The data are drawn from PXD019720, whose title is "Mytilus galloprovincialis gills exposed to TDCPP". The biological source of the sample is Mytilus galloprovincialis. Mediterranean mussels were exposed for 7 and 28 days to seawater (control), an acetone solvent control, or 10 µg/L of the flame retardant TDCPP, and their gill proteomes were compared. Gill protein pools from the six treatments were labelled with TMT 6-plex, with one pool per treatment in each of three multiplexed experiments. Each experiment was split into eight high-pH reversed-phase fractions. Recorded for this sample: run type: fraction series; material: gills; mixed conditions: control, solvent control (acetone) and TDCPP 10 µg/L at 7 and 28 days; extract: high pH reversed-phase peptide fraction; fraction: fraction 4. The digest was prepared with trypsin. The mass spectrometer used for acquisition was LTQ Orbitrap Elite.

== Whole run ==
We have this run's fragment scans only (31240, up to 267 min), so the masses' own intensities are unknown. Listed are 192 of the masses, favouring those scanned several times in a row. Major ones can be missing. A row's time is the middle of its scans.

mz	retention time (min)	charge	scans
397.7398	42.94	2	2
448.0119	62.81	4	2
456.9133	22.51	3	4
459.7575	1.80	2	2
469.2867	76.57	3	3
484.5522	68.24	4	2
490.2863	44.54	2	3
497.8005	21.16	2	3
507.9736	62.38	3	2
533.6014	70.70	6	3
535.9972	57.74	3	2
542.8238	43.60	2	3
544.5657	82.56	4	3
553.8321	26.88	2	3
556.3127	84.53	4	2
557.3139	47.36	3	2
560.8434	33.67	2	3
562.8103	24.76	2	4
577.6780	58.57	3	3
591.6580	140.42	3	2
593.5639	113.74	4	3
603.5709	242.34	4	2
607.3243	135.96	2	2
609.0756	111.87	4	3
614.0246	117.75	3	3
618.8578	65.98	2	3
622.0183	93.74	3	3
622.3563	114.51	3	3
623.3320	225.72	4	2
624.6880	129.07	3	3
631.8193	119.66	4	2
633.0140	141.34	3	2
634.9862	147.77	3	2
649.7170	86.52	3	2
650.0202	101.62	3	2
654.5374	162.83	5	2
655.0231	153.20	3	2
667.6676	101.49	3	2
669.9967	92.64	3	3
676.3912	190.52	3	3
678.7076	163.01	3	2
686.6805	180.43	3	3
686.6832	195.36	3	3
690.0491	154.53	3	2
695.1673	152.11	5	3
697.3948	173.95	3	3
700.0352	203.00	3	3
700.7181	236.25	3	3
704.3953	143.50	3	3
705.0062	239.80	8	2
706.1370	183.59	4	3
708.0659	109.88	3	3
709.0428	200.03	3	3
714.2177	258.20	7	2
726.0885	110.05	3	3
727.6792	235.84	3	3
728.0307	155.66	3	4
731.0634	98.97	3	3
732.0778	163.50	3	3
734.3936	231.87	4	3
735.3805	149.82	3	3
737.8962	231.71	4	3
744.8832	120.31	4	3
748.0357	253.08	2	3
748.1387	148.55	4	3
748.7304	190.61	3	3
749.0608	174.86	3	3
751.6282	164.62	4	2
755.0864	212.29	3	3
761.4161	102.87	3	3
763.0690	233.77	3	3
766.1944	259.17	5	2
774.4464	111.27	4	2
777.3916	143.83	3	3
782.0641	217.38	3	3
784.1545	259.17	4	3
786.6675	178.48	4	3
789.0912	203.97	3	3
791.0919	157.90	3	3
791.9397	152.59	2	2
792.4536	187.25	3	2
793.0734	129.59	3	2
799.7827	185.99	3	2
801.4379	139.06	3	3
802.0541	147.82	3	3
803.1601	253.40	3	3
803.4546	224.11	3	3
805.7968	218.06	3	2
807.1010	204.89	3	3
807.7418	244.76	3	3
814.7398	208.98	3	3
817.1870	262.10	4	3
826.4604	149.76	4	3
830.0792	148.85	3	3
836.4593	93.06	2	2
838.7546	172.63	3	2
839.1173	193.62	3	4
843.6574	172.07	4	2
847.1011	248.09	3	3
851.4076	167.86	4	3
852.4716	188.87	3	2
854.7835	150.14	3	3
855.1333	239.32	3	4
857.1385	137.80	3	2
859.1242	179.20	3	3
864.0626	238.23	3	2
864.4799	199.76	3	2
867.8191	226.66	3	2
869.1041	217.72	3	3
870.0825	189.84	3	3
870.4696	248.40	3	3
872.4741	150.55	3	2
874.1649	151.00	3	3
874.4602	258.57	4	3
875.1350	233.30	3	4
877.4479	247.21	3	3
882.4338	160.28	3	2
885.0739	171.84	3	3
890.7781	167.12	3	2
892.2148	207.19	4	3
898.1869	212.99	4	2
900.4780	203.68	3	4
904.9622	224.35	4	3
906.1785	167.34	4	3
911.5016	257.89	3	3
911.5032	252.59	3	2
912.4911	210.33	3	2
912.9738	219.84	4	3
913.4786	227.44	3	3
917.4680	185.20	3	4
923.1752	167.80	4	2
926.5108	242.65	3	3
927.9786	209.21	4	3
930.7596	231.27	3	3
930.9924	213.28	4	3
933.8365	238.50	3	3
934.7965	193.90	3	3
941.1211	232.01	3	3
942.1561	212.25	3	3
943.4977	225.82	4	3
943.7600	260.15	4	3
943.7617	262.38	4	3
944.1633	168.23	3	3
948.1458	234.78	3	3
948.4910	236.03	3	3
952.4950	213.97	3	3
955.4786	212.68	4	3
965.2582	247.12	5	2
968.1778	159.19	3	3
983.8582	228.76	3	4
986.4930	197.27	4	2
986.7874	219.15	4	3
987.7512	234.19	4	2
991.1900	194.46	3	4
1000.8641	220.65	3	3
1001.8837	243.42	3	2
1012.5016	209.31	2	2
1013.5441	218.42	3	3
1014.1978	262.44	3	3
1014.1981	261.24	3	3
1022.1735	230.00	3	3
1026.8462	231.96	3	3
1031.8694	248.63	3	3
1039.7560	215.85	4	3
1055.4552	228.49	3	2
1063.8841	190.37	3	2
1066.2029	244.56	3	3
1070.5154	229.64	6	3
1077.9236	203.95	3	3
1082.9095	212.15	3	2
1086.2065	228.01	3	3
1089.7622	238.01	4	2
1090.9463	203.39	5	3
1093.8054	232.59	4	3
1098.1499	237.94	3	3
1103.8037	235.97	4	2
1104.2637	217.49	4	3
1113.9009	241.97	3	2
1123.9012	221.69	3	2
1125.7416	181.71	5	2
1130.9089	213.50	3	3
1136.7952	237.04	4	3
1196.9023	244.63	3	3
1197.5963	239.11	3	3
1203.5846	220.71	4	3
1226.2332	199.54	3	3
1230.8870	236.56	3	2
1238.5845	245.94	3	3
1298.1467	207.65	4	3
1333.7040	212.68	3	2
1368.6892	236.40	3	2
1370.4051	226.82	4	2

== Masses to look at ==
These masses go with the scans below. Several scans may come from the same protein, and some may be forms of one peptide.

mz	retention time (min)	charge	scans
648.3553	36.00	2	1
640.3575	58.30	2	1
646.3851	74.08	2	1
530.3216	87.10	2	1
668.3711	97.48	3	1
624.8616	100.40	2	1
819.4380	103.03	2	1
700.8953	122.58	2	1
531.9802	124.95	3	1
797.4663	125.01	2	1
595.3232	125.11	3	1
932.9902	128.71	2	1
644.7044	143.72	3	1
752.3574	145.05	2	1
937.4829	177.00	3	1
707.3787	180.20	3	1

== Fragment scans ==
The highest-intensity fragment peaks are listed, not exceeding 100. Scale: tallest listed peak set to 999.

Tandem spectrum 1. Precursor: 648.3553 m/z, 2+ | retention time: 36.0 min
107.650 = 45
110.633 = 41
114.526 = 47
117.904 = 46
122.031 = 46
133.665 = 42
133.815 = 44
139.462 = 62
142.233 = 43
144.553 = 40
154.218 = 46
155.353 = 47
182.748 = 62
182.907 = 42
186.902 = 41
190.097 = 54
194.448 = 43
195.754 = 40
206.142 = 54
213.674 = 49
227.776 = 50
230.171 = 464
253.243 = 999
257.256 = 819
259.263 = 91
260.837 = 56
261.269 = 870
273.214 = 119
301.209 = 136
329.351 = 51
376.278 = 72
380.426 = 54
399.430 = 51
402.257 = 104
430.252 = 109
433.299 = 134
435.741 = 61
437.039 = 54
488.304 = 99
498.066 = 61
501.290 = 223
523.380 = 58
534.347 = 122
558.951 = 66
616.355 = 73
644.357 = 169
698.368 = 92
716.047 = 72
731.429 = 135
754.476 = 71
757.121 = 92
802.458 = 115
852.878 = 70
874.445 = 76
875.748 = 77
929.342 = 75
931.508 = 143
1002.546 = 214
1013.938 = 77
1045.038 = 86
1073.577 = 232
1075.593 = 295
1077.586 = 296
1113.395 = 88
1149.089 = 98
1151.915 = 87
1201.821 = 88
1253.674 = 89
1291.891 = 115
Peptide matches:
1. [TMT6plex]-AEAM[Oxidation]NTGK[TMT6plex] 0.90
From: Carbonic anhydrase (CAII, A0A0N9FGL8)
Assigned peaks: {"whole tag": 230.171, "a1": 273.214, "b1": 301.209, "y1": 376.278, "a2": 402.257, "b2": 430.252, "y2": 433.299, "b3": 501.290, "y3": 534.347, "p-CH4SO^2": 616.355, "b5-CH4SO": 698.368, "y5-CH4SO": 731.429, "y7-CH4SO": 931.508}

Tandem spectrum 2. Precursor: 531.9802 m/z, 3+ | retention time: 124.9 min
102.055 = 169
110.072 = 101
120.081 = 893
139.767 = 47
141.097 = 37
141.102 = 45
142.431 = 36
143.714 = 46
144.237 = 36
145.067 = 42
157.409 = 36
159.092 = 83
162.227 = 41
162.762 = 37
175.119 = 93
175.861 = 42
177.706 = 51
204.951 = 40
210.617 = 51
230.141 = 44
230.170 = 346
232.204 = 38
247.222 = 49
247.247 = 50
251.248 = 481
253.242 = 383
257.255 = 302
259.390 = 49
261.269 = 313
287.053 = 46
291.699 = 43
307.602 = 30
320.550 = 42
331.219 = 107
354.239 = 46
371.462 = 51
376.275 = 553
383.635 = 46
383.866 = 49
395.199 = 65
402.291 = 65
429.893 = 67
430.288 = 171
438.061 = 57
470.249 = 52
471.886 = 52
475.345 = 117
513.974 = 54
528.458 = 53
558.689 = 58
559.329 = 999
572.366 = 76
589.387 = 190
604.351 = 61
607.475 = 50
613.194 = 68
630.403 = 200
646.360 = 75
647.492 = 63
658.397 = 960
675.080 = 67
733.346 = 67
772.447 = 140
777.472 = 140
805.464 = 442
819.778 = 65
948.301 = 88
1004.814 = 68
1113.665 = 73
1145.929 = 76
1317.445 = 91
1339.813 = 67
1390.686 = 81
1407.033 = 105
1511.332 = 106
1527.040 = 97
Peptide matches:
1. [TMT6plex]-TVEVFEANVK[TMT6plex] 0.99
From: G8 domain-containing protein (MGAL_10B015038, A0A8B6BGH7)
Assigned peaks: {"immonium E": 102.055, "immonium F": 120.081, "whole tag": 230.170, "b1": 331.219, "y1": 376.275, "a2": 402.291, "b2": 430.288, "y2": 475.345, "b3": 559.329, "y3-NH3": 572.366, "y3": 589.387, "a4": 630.403, "b4": 658.397, "y5-NH3": 772.447, "a5": 777.472, "b5": 805.464}

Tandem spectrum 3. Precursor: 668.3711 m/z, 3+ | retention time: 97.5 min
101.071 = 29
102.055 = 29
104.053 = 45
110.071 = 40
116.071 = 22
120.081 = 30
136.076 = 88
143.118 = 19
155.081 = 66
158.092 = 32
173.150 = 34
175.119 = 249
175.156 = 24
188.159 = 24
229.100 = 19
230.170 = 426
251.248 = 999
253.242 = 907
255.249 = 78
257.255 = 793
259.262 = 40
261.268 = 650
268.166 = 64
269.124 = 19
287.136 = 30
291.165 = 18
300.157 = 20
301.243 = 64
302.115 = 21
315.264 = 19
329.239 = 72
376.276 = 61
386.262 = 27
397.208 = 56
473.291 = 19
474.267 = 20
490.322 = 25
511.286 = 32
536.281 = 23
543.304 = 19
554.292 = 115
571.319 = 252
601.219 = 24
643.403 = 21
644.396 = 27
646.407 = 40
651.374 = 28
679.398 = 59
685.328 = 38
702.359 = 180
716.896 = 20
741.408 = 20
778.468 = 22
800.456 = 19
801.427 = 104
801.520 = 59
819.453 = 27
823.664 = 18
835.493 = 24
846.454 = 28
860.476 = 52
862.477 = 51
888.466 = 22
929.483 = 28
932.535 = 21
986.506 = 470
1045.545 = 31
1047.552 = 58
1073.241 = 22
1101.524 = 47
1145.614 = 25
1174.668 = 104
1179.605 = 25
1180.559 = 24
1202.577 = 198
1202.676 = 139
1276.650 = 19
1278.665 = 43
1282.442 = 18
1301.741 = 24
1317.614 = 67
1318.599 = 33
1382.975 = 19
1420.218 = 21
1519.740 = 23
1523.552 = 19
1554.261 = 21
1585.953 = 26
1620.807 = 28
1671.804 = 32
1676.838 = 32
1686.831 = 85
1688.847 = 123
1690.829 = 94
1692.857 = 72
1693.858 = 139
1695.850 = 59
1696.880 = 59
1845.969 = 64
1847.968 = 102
Peptide matches:
1. [TMT6plex]-VK[TMT6plex]DTDGQVMPGLER 0.99
From: Mab-21-like nucleotidyltransferase domain-containing protein (MGAL_10B028545, A0A8B6GA12)
Assigned peaks: {"immonium Q": 101.071, "immonium E": 102.055, "immonium M": 104.053, "y1-NH3": 158.092, "y1": 175.119, "whole tag": 230.170, "PGL internal": 268.166, "y2-NH3": 287.136, "GLE internal": 300.157, "a1": 301.243, "b1": 329.239, "PGLE internal": 397.208, "y4": 474.267, "y5-NH3": 554.292, "y5": 571.319, "b8^2": 651.374, "y6-NH3": 685.328, "y6": 702.359, "b9^2": 716.896, "y7": 801.427, "b3": 801.520, "y8": 929.483, "y9": 986.506, "y10": 1101.524, "y11": 1202.577, "b7": 1202.676, "b8": 1301.741, "y12": 1317.614}

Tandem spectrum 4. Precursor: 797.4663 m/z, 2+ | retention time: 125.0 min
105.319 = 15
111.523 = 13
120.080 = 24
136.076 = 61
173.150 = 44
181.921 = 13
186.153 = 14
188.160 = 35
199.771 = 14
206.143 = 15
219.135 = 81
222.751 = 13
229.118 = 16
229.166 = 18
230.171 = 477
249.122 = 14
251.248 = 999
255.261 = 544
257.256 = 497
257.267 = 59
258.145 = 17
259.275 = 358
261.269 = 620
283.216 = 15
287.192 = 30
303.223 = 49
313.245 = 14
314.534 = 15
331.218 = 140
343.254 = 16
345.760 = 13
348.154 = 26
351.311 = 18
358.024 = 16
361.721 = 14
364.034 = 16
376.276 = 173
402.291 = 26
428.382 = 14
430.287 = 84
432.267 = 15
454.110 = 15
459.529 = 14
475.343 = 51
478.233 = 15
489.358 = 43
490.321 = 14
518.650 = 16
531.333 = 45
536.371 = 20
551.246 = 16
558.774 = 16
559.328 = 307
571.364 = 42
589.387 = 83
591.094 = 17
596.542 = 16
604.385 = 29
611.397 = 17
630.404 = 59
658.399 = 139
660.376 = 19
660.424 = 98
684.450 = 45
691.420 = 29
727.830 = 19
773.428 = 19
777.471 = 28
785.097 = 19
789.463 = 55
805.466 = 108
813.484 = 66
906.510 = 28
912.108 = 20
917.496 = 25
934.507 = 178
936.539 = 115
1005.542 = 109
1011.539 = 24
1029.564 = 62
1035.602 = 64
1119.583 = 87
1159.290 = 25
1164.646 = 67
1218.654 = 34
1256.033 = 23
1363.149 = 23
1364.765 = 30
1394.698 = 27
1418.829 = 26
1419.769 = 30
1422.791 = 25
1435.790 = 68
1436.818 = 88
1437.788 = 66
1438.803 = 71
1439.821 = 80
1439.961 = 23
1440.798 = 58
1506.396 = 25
Same neutral mass as scan 2, in a different charge state and at about the same time. The peaks in common include scan 2's b1, b2, b3, b4, b5, y1, y2 and y3.
Peptide matches:
1. [TMT6plex]-TVEVFEANVK[TMT6plex] 0.99
From: G8 domain-containing protein (MGAL_10B015038, A0A8B6BGH7)
Assigned peaks: {"immonium F": 120.080, "whole tag": 230.171, "a1": 303.223, "b1": 331.218, "FEA internal": 348.154, "y1": 376.276, "a2": 402.291, "b2": 430.287, "y2": 475.343, "a3": 531.333, "b3": 559.328, "y3": 589.387, "a4": 630.404, "b4": 658.399, "y4": 660.424, "a5": 777.471, "y5": 789.463, "b5": 805.466, "a6": 906.510, "b6": 934.507, "y6": 936.539, "b7": 1005.542, "y7": 1035.602, "b8": 1119.583, "y8": 1164.646, "b9": 1218.654}

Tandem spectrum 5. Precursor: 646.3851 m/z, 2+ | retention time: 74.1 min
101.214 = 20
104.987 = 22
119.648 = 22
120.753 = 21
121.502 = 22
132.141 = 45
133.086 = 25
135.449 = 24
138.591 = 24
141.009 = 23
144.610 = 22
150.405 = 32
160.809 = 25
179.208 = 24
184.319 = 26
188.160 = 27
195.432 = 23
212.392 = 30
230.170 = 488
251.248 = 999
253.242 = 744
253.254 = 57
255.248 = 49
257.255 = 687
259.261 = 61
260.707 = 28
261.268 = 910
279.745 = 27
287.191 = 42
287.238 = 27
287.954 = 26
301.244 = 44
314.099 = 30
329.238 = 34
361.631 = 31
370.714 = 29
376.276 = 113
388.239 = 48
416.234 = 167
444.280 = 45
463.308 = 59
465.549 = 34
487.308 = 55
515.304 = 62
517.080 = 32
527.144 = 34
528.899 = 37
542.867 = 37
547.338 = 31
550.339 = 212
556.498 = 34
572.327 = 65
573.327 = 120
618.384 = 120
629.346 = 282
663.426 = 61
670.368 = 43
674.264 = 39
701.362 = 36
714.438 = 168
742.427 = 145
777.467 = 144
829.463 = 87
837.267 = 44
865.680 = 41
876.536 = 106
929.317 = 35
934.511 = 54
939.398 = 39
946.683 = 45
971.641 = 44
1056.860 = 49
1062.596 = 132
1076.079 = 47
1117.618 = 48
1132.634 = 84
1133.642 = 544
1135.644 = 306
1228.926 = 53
Peptide matches:
1. [TMT6plex]-GEVNISSK[TMT6plex] 0.99
From: ADP-ribosyl cyclase/cyclic ADP-ribose hydrolase (MGAL_10B056308, A0A8B6FBX6)
Assigned peaks: {"whole tag": 230.170, "b1": 287.191, "y1": 376.276, "a2": 388.239, "b2": 416.234, "y2": 463.308, "a3": 487.308, "b3": 515.304, "y3": 550.339, "b4": 629.346, "y4": 663.426, "a5": 714.438, "b5": 742.427, "y5": 777.467, "b6": 829.463, "y6": 876.536}

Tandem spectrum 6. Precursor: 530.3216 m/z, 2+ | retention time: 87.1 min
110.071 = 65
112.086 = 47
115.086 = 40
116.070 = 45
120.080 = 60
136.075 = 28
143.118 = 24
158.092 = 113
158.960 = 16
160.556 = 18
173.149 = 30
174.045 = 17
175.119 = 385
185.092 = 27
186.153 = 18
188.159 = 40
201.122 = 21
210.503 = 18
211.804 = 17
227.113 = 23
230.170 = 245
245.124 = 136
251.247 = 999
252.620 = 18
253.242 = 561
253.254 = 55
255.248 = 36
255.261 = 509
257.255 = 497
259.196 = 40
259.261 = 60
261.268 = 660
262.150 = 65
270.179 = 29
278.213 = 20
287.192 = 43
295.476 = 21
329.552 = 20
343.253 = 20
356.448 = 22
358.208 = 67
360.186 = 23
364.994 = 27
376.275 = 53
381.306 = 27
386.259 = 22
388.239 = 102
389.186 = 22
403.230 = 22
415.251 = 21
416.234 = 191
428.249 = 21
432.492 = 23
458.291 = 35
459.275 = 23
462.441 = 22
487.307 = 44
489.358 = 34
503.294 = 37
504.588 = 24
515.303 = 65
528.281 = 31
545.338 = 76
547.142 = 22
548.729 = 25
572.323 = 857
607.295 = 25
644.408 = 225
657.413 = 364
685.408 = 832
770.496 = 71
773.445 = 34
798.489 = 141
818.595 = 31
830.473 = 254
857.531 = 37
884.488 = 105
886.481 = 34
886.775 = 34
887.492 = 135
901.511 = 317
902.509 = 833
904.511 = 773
Peptide matches:
1. [TMT6plex]-GEVGLLSR 0.99
From: G8 domain-containing protein (MGAL_10B015038, A0A8B6BGH7)
Assigned peaks: {"immonium R-NH3": 112.086, "y1-NH3": 158.092, "y1": 175.119, "whole tag": 230.170, "y2-NH3": 245.124, "a1": 259.196, "y2": 262.150, "VGL internal": 270.179, "b1": 287.192, "y3-NH3": 358.208, "a2": 388.239, "b2": 416.234, "a3": 487.307, "b3": 515.303, "y5": 545.338, "b4": 572.323, "y6": 644.408, "a5": 657.413, "b5": 685.408, "a6": 770.496, "y7": 773.445, "b6": 798.489}

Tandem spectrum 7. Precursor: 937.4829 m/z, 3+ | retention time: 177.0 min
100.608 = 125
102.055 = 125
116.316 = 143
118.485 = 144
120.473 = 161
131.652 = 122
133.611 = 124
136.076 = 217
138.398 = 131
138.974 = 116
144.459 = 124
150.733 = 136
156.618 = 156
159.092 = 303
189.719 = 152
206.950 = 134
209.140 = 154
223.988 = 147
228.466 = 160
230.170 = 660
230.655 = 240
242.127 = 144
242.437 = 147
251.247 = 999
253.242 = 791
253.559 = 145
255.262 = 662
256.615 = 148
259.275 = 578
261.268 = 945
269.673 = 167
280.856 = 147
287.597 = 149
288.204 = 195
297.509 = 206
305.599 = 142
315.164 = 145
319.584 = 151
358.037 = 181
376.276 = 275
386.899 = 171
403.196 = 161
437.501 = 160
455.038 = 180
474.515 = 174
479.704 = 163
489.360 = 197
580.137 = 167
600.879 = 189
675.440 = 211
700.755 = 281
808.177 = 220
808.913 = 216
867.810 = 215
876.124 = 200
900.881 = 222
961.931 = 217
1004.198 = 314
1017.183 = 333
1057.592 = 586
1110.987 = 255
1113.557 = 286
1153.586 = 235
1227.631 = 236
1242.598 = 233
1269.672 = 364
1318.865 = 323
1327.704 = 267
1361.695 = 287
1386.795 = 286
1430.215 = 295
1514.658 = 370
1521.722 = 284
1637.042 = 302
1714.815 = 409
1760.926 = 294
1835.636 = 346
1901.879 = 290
Peptide matches:
1. [TMT6plex]-K[TMT6plex]PEEDPDWLEYC[Carbamidomethyl]DWIK[TMT6plex] 0.80
2. anything else 0.20
From: Cilia- and flagella-associated protein 46 (MGAL_10B045638, A0A8B6CHP5), if the peptide is right
Assigned peaks: {"immonium E": 102.055, "immonium Y": 136.076, "immonium W": 159.092, "whole tag": 230.170, "y1": 376.276, "y2": 489.360, "y3": 675.440, "b5": 1057.592, "y6": 1113.557, "y7": 1242.598, "b7": 1269.672}

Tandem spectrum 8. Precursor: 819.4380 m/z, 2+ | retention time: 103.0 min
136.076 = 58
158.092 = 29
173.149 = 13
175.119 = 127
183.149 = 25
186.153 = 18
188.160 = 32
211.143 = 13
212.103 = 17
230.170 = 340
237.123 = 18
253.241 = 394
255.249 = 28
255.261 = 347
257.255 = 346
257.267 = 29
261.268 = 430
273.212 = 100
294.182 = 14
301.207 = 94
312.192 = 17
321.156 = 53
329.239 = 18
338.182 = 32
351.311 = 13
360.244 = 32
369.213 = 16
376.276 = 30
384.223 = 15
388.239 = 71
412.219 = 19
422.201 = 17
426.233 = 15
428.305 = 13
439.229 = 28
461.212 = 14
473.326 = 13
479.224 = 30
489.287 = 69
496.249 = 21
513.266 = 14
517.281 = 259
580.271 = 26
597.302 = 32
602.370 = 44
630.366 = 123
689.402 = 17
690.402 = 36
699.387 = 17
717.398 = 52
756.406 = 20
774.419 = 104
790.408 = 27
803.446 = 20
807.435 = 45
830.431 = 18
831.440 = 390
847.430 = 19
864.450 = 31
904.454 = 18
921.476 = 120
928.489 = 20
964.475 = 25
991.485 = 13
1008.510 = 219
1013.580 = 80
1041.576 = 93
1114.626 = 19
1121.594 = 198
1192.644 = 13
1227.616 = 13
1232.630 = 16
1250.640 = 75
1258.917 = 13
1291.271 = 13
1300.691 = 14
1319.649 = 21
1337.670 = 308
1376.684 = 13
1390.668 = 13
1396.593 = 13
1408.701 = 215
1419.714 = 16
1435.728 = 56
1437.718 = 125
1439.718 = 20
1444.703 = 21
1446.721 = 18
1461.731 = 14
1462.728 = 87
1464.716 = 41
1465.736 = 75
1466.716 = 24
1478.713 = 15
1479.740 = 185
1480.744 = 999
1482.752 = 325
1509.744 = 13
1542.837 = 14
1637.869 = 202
Peptide matches:
1. [TMT6plex]-ASEISGGPLTGTYR 0.99
From: Carbonic anhydrase (CAII, A0A0N9FGL8)
Assigned peaks: {"immonium Y": 136.076, "y1-NH3": 158.092, "y1": 175.119, "GGP internal": 212.103, "whole tag": 230.170, "a1": 273.212, "PLT-H2O internal": 294.182, "b1": 301.207, "PLT internal": 312.192, "y2-NH3": 321.156, "y2": 338.182, "a2": 360.244, "GPLT internal": 369.213, "b2": 388.239, "y3-NH3": 422.201, "y3": 439.229, "y4-NH3": 479.224, "a3": 489.287, "y4": 496.249, "b3": 517.281, "y5-NH3": 580.271, "y5": 597.302, "a4": 602.370, "b4": 630.366, "a5": 689.402, "b5-H2O": 699.387, "b5": 717.398, "b6-H2O": 756.406, "b6": 774.419, "y7-NH3": 790.408, "a7": 803.446, "y7": 807.435, "b7": 831.440, "y8-NH3": 847.430, "y8": 864.450, "y9-NH3": 904.454, "y9": 921.476, "b8": 928.489, "y10-NH3": 991.485, "y10": 1008.510, "a9": 1013.580, "b9": 1041.576, "y11": 1121.594, "y12-H2O": 1232.630, "y12": 1250.640, "b12": 1300.691, "y13-H2O": 1319.649, "y13": 1337.670, "p": 1637.869}

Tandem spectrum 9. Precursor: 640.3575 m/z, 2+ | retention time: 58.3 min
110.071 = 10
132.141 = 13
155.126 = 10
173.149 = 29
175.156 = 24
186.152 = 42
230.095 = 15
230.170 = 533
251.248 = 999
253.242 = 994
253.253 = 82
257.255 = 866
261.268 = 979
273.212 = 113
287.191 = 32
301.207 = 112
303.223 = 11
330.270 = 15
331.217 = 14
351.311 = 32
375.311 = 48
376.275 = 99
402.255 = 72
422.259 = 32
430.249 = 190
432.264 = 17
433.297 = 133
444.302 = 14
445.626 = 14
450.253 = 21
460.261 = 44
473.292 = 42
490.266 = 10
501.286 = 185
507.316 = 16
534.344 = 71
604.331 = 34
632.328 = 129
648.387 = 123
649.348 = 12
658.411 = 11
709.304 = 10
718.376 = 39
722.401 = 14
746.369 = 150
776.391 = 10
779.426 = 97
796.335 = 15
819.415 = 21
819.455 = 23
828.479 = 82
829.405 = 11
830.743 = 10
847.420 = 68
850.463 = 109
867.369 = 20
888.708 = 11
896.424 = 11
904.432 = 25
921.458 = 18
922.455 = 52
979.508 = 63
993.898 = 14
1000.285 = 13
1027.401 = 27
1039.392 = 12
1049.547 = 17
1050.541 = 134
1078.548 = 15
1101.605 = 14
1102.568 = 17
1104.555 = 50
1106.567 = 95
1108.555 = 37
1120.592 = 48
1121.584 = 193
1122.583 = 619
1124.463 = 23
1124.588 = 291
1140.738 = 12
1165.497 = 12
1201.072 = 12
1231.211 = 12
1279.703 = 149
Compared with scan 1, this peptide measures about 16.00 Da lighter. Shared peaks include scan 1's b1, b2, b3, y1, y2 and y3.
Peptide matches:
1. [TMT6plex]-AEAMNTGK[TMT6plex] 0.99
From: Carbonic anhydrase (CAII, A0A0N9FGL8)
Assigned peaks: {"whole tag": 230.170, "a1": 273.212, "b1": 301.207, "y1": 376.275, "a2": 402.255, "b2": 430.249, "y2": 433.297, "a3": 473.292, "b3": 501.286, "y3": 534.344, "a4": 604.331, "b4": 632.328, "y4": 648.387, "a5": 718.376, "b5": 746.369, "y5": 779.426, "b6-H2O": 829.405, "b6": 847.420, "y6": 850.463, "b7": 904.432, "y7": 979.508, "p": 1279.703}

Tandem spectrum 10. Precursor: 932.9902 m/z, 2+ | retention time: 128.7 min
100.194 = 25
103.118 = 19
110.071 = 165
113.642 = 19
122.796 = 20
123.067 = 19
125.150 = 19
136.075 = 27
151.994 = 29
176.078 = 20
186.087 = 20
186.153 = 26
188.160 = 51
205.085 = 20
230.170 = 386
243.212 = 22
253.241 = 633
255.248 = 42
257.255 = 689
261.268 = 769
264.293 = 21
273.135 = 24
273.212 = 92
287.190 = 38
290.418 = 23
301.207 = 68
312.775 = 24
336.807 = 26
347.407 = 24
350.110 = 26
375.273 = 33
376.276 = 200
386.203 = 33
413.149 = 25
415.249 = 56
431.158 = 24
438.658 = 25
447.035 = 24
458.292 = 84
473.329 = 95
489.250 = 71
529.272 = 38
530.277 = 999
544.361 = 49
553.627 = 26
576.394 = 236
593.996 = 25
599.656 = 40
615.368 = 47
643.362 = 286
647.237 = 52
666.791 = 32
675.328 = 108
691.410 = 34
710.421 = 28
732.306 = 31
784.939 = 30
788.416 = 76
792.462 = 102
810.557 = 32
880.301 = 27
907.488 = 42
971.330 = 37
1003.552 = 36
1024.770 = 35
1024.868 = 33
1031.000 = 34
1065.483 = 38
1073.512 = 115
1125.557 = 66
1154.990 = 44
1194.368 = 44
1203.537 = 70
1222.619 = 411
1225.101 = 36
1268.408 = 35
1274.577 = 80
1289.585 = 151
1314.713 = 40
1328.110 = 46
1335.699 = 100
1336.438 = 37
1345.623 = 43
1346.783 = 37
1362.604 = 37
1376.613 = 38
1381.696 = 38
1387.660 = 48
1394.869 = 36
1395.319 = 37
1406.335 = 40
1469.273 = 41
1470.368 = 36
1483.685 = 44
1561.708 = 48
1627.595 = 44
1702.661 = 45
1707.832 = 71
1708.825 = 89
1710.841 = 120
Peptide matches:
1. [TMT6plex]-ANDLPSMDTDSLK[TMT6plex] 0.99
From: Large ribosomal subunit protein uL1 (MGAL_10B054213, A0A8B6CGB4)
Assigned peaks: {"whole tag": 230.170, "a1": 273.212, "b1": 301.207, "y1": 376.276, "b2": 415.249, "PSMD internal": 431.158, "b3": 530.277, "y3": 576.394, "a4": 615.368, "b4": 643.362, "PSMDTD internal": 647.237, "y4": 691.410, "y5": 792.462, "y6": 907.488, "b8": 1073.512, "y8": 1125.557, "y9": 1222.619, "b10": 1289.585, "y10": 1335.699, "b11": 1376.613}

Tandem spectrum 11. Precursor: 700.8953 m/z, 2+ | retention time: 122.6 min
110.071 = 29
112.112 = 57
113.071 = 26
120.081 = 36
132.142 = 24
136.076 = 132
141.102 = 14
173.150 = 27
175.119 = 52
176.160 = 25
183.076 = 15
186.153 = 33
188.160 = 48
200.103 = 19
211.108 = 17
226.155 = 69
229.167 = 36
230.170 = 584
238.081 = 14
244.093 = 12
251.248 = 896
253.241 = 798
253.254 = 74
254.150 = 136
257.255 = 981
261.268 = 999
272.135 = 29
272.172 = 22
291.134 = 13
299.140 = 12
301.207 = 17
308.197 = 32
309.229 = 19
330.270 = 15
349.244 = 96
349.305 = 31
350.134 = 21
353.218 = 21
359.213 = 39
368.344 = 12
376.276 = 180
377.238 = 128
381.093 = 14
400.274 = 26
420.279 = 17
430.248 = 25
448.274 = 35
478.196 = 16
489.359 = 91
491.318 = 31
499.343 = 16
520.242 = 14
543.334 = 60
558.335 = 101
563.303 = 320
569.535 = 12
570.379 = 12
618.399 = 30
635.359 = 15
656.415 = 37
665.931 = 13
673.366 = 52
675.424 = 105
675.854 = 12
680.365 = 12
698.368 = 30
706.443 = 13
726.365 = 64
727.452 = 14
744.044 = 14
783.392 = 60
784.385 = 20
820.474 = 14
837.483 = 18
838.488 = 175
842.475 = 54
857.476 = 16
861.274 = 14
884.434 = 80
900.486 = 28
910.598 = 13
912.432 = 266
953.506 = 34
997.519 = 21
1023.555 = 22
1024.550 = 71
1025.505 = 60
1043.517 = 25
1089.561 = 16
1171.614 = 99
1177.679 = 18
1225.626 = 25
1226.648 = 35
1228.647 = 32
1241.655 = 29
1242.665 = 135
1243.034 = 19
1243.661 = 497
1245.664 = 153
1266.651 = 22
Peptide matches:
1. [TMT6plex]-FADYGEIK[TMT6plex] 0.99
From: RNA-binding protein 8A (MGAL_10B084074, A0A8B6DT66)
Assigned peaks: {"immonium F": 120.081, "immonium Y": 136.076, "whole tag": 230.170, "a1": 349.244, "ADY internal": 350.134, "y1": 376.276, "b1": 377.238, "a2": 420.279, "b2": 448.274, "y2": 489.359, "b3": 563.303, "y3": 618.399, "y4": 675.424, "a4": 698.368, "b4": 726.365, "b5": 783.392, "y5-H2O": 820.474, "y5": 838.488, "a6": 884.434, "b6": 912.432, "y6": 953.506, "a7": 997.519, "y7": 1024.550, "b7": 1025.505}

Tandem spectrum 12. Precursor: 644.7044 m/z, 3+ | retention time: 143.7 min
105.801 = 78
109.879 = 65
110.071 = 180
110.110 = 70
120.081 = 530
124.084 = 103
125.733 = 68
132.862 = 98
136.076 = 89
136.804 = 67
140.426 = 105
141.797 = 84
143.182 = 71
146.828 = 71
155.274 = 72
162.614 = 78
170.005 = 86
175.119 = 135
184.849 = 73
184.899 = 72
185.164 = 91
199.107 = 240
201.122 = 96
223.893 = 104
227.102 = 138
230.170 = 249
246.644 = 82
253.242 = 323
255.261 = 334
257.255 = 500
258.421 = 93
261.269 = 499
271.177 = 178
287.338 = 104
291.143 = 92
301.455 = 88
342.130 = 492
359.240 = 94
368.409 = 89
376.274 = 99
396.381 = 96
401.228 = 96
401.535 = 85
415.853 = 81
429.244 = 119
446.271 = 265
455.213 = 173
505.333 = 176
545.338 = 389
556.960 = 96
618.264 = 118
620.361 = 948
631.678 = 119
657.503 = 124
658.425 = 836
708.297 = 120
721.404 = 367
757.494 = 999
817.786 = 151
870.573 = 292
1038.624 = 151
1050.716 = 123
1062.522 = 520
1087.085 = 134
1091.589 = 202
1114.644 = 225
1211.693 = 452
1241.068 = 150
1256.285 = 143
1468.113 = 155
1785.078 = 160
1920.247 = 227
Peptide matches:
1. FK[TMT6plex]DTPEDIVIVSALR 0.99
From: Acetyl-CoA acyltransferase 1 (MGAL_10B056390, A0A8B6GH19)
Assigned peaks: {"immonium F": 120.081, "y1": 175.119, "TP internal": 199.107, "PE internal": 227.102, "whole tag": 230.170, "y2-NH3": 271.177, "PED internal": 342.130, "y3": 359.240, "y4-NH3": 429.244, "y4": 446.271, "PEDI internal": 455.213, "b2": 505.333, "y5": 545.338, "b3": 620.361, "y6": 658.425, "b4": 721.404, "y7": 757.494, "y8": 870.573, "b7": 1062.522, "y10": 1114.644, "y11": 1211.693}

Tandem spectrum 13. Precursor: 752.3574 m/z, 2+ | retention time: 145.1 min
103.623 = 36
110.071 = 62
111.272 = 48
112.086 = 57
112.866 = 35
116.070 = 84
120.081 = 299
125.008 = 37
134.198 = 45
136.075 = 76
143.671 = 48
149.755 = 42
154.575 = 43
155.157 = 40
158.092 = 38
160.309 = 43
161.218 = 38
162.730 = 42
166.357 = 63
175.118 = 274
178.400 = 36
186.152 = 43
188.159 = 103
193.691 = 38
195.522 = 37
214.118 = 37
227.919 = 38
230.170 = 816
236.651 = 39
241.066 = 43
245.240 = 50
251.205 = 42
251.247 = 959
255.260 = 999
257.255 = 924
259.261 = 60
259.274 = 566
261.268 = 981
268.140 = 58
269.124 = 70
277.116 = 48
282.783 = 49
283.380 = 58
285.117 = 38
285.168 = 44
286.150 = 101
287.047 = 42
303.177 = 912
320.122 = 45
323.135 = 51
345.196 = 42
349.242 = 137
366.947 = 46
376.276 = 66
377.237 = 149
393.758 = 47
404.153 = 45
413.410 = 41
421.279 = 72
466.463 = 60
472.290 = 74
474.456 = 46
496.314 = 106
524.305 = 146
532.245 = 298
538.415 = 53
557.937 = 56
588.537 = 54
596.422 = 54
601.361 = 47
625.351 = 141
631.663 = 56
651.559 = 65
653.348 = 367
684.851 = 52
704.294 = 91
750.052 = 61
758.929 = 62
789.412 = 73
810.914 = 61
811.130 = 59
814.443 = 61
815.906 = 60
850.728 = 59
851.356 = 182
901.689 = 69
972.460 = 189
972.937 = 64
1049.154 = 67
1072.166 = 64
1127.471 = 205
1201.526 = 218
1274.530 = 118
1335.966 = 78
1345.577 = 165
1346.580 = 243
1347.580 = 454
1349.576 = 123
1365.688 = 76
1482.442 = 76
Peptide matches:
1. [TMT6plex]-FFEFGDNDQR 0.99
From: Pumilio RNA-binding family (MGAL_10B090163, A0A8B6G0P4)
Assigned peaks: {"immonium R-NH3": 112.086, "immonium F": 120.081, "y1-NH3": 158.092, "y1": 175.118, "whole tag": 230.170, "y2-H2O": 285.168, "y2-NH3": 286.150, "y2": 303.177, "FGD internal": 320.122, "a1": 349.242, "b1": 377.237, "a2": 496.314, "b2": 524.305, "y4": 532.245, "a3": 625.351, "b3": 653.348, "y6": 704.294, "y7": 851.356, "b6": 972.460, "y9": 1127.471, "b8": 1201.526}

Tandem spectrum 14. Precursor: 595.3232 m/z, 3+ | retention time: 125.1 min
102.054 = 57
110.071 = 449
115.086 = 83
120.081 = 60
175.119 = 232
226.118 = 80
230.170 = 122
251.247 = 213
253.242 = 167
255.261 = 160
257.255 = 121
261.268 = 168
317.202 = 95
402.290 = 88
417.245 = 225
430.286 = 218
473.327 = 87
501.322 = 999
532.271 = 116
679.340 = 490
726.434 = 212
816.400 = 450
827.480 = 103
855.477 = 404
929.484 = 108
Peptide matches:
1. [TMT6plex]-SIAPQEIHFDIER 0.99
From: Uncharacterized protein (MGAL_10B066432, A0A8B6E5X7)
Assigned peaks: {"immonium E": 102.054, "immonium H": 110.071, "immonium F": 120.081, "y1": 175.119, "PQ internal": 226.118, "whole tag": 230.170, "b1": 317.202, "a2": 402.290, "y3": 417.245, "b2": 430.286, "a3": 473.327, "b3": 501.322, "y4": 532.271, "y5": 679.340, "b5": 726.434, "y6": 816.400, "a6": 827.480, "b6": 855.477, "y7": 929.484}

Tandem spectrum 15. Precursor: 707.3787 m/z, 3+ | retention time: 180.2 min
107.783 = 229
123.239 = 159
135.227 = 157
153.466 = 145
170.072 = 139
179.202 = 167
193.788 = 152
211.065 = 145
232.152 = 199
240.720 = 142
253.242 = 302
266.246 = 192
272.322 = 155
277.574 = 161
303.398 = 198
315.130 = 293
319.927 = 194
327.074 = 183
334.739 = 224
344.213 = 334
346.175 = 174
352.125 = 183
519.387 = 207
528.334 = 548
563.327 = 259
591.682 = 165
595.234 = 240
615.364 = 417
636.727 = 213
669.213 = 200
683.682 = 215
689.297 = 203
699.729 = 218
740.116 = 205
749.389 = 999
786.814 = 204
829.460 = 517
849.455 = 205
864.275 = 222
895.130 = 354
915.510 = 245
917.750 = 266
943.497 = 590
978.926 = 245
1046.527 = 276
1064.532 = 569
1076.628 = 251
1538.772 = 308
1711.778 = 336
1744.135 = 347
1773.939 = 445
Peptide matches:
1. [TMT6plex]-NLASVDNLDTVGEQIFR 0.99
From: Uncharacterized protein (MGAL_10B060904, A0A8B6ECQ5)
Assigned peaks: {"GEQ internal": 315.130, "b1": 344.213, "b3": 528.334, "y4": 563.327, "b4": 615.364, "y6": 749.389, "b6": 829.460, "a7": 915.510, "b7": 943.497, "y9-H2O": 1046.527, "y9": 1064.532}

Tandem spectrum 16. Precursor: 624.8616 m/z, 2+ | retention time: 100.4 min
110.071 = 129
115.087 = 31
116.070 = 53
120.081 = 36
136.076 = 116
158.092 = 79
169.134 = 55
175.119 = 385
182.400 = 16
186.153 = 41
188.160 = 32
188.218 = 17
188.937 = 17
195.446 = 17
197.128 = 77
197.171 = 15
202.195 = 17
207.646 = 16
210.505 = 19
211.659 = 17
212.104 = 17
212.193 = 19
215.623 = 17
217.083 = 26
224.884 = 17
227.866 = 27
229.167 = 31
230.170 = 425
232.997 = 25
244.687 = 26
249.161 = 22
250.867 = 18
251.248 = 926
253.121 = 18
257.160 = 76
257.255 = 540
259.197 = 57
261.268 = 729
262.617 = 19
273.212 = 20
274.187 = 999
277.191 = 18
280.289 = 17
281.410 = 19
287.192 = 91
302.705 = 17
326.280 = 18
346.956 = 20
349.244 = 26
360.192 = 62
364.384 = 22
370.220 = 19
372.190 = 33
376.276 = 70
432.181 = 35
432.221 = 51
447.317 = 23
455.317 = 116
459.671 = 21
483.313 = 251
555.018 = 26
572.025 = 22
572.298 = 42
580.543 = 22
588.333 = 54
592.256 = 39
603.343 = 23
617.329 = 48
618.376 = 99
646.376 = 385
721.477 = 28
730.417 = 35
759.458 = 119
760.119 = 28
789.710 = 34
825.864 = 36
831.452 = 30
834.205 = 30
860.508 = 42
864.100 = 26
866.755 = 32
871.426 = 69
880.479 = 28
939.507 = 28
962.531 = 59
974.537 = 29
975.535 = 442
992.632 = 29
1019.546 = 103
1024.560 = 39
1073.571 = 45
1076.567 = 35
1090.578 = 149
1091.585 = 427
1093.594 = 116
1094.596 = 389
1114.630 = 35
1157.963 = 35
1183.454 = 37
Peptide matches:
1. [TMT6plex]-GPVYITDVR 0.99
From: G8 domain-containing protein (MGAL_10B015038, A0A8B6BGH7)
Assigned peaks: {"immonium Y": 136.076, "y1-NH3": 158.092, "y1": 175.119, "whole tag": 230.170, "y2-NH3": 257.160, "a1": 259.197, "y2": 274.187, "b1": 287.192, "PVY internal": 360.192, "y3-NH3": 372.190, "a3": 455.317, "b3": 483.313, "y5": 603.343, "a4": 618.376, "b4": 646.376, "b5": 759.458, "b6": 860.508, "y8": 962.531, "b7": 975.535}

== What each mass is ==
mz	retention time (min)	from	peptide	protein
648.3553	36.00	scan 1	[TMT6plex]-AEAM[Oxidation]NTGK[TMT6plex]	CAII
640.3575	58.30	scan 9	[TMT6plex]-AEAMNTGK[TMT6plex]	CAII
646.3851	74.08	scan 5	[TMT6plex]-GEVNISSK[TMT6plex]	ADP-ribosyl cyclase/cyclic ADP-ribose hydrolase (A0A8B6FBX6)
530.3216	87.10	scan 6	[TMT6plex]-GEVGLLSR	G8 domain-containing protein (A0A8B6BGH7)
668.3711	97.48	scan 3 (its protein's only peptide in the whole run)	[TMT6plex]-VK[TMT6plex]DTDGQVMPGLER	Mab-21-like nucleotidyltransferase domain-containing protein (A0A8B6GA12) (rests on one peptide)
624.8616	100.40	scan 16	[TMT6plex]-GPVYITDVR	G8 domain-containing protein (A0A8B6BGH7)
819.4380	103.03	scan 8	[TMT6plex]-ASEISGGPLTGTYR	CAII
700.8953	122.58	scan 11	[TMT6plex]-FADYGEIK[TMT6plex]	RNA-binding protein 8A (A0A8B6DT66)
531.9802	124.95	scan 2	[TMT6plex]-TVEVFEANVK[TMT6plex]	G8 domain-containing protein (A0A8B6BGH7)
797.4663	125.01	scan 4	[TMT6plex]-TVEVFEANVK[TMT6plex]	G8 domain-containing protein (A0A8B6BGH7)
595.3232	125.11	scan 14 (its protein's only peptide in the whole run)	[TMT6plex]-SIAPQEIHFDIER	Uncharacterized protein (A0A8B6E5X7) (rests on one peptide)
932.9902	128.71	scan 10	[TMT6plex]-ANDLPSMDTDSLK[TMT6plex]	Large ribosomal subunit protein uL1 (A0A8B6CGB4)
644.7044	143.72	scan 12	FK[TMT6plex]DTPEDIVIVSALR	Acetyl-CoA acyltransferase 1 (A0A8B6GH19)
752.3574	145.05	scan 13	[TMT6plex]-FFEFGDNDQR	Pumilio RNA-binding family (A0A8B6G0P4)
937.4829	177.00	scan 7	[TMT6plex]-K[TMT6plex]PEEDPDWLEYC[Carbamidomethyl]DWIK[TMT6plex] (uncertain)	Cilia- and flagella-associated protein 46 (A0A8B6CHP5), if the peptide is right
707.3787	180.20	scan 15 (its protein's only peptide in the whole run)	[TMT6plex]-NLASVDNLDTVGEQIFR	Uncharacterized protein (A0A8B6ECQ5) (rests on one peptide)

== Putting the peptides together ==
- Scans 1, 8 and 9: 2 peptides of Carbonic anhydrase (CAII, A0A0N9FGL8). These scans cover residues 57-64 and 73-86 of its 256 residues.
- Scans 2, 4, 6 and 16: 3 peptides of G8 domain-containing protein (MGAL_10B015038, A0A8B6BGH7). These scans cover residues 272-281, 391-398 and 745-753 of its 1107 residues.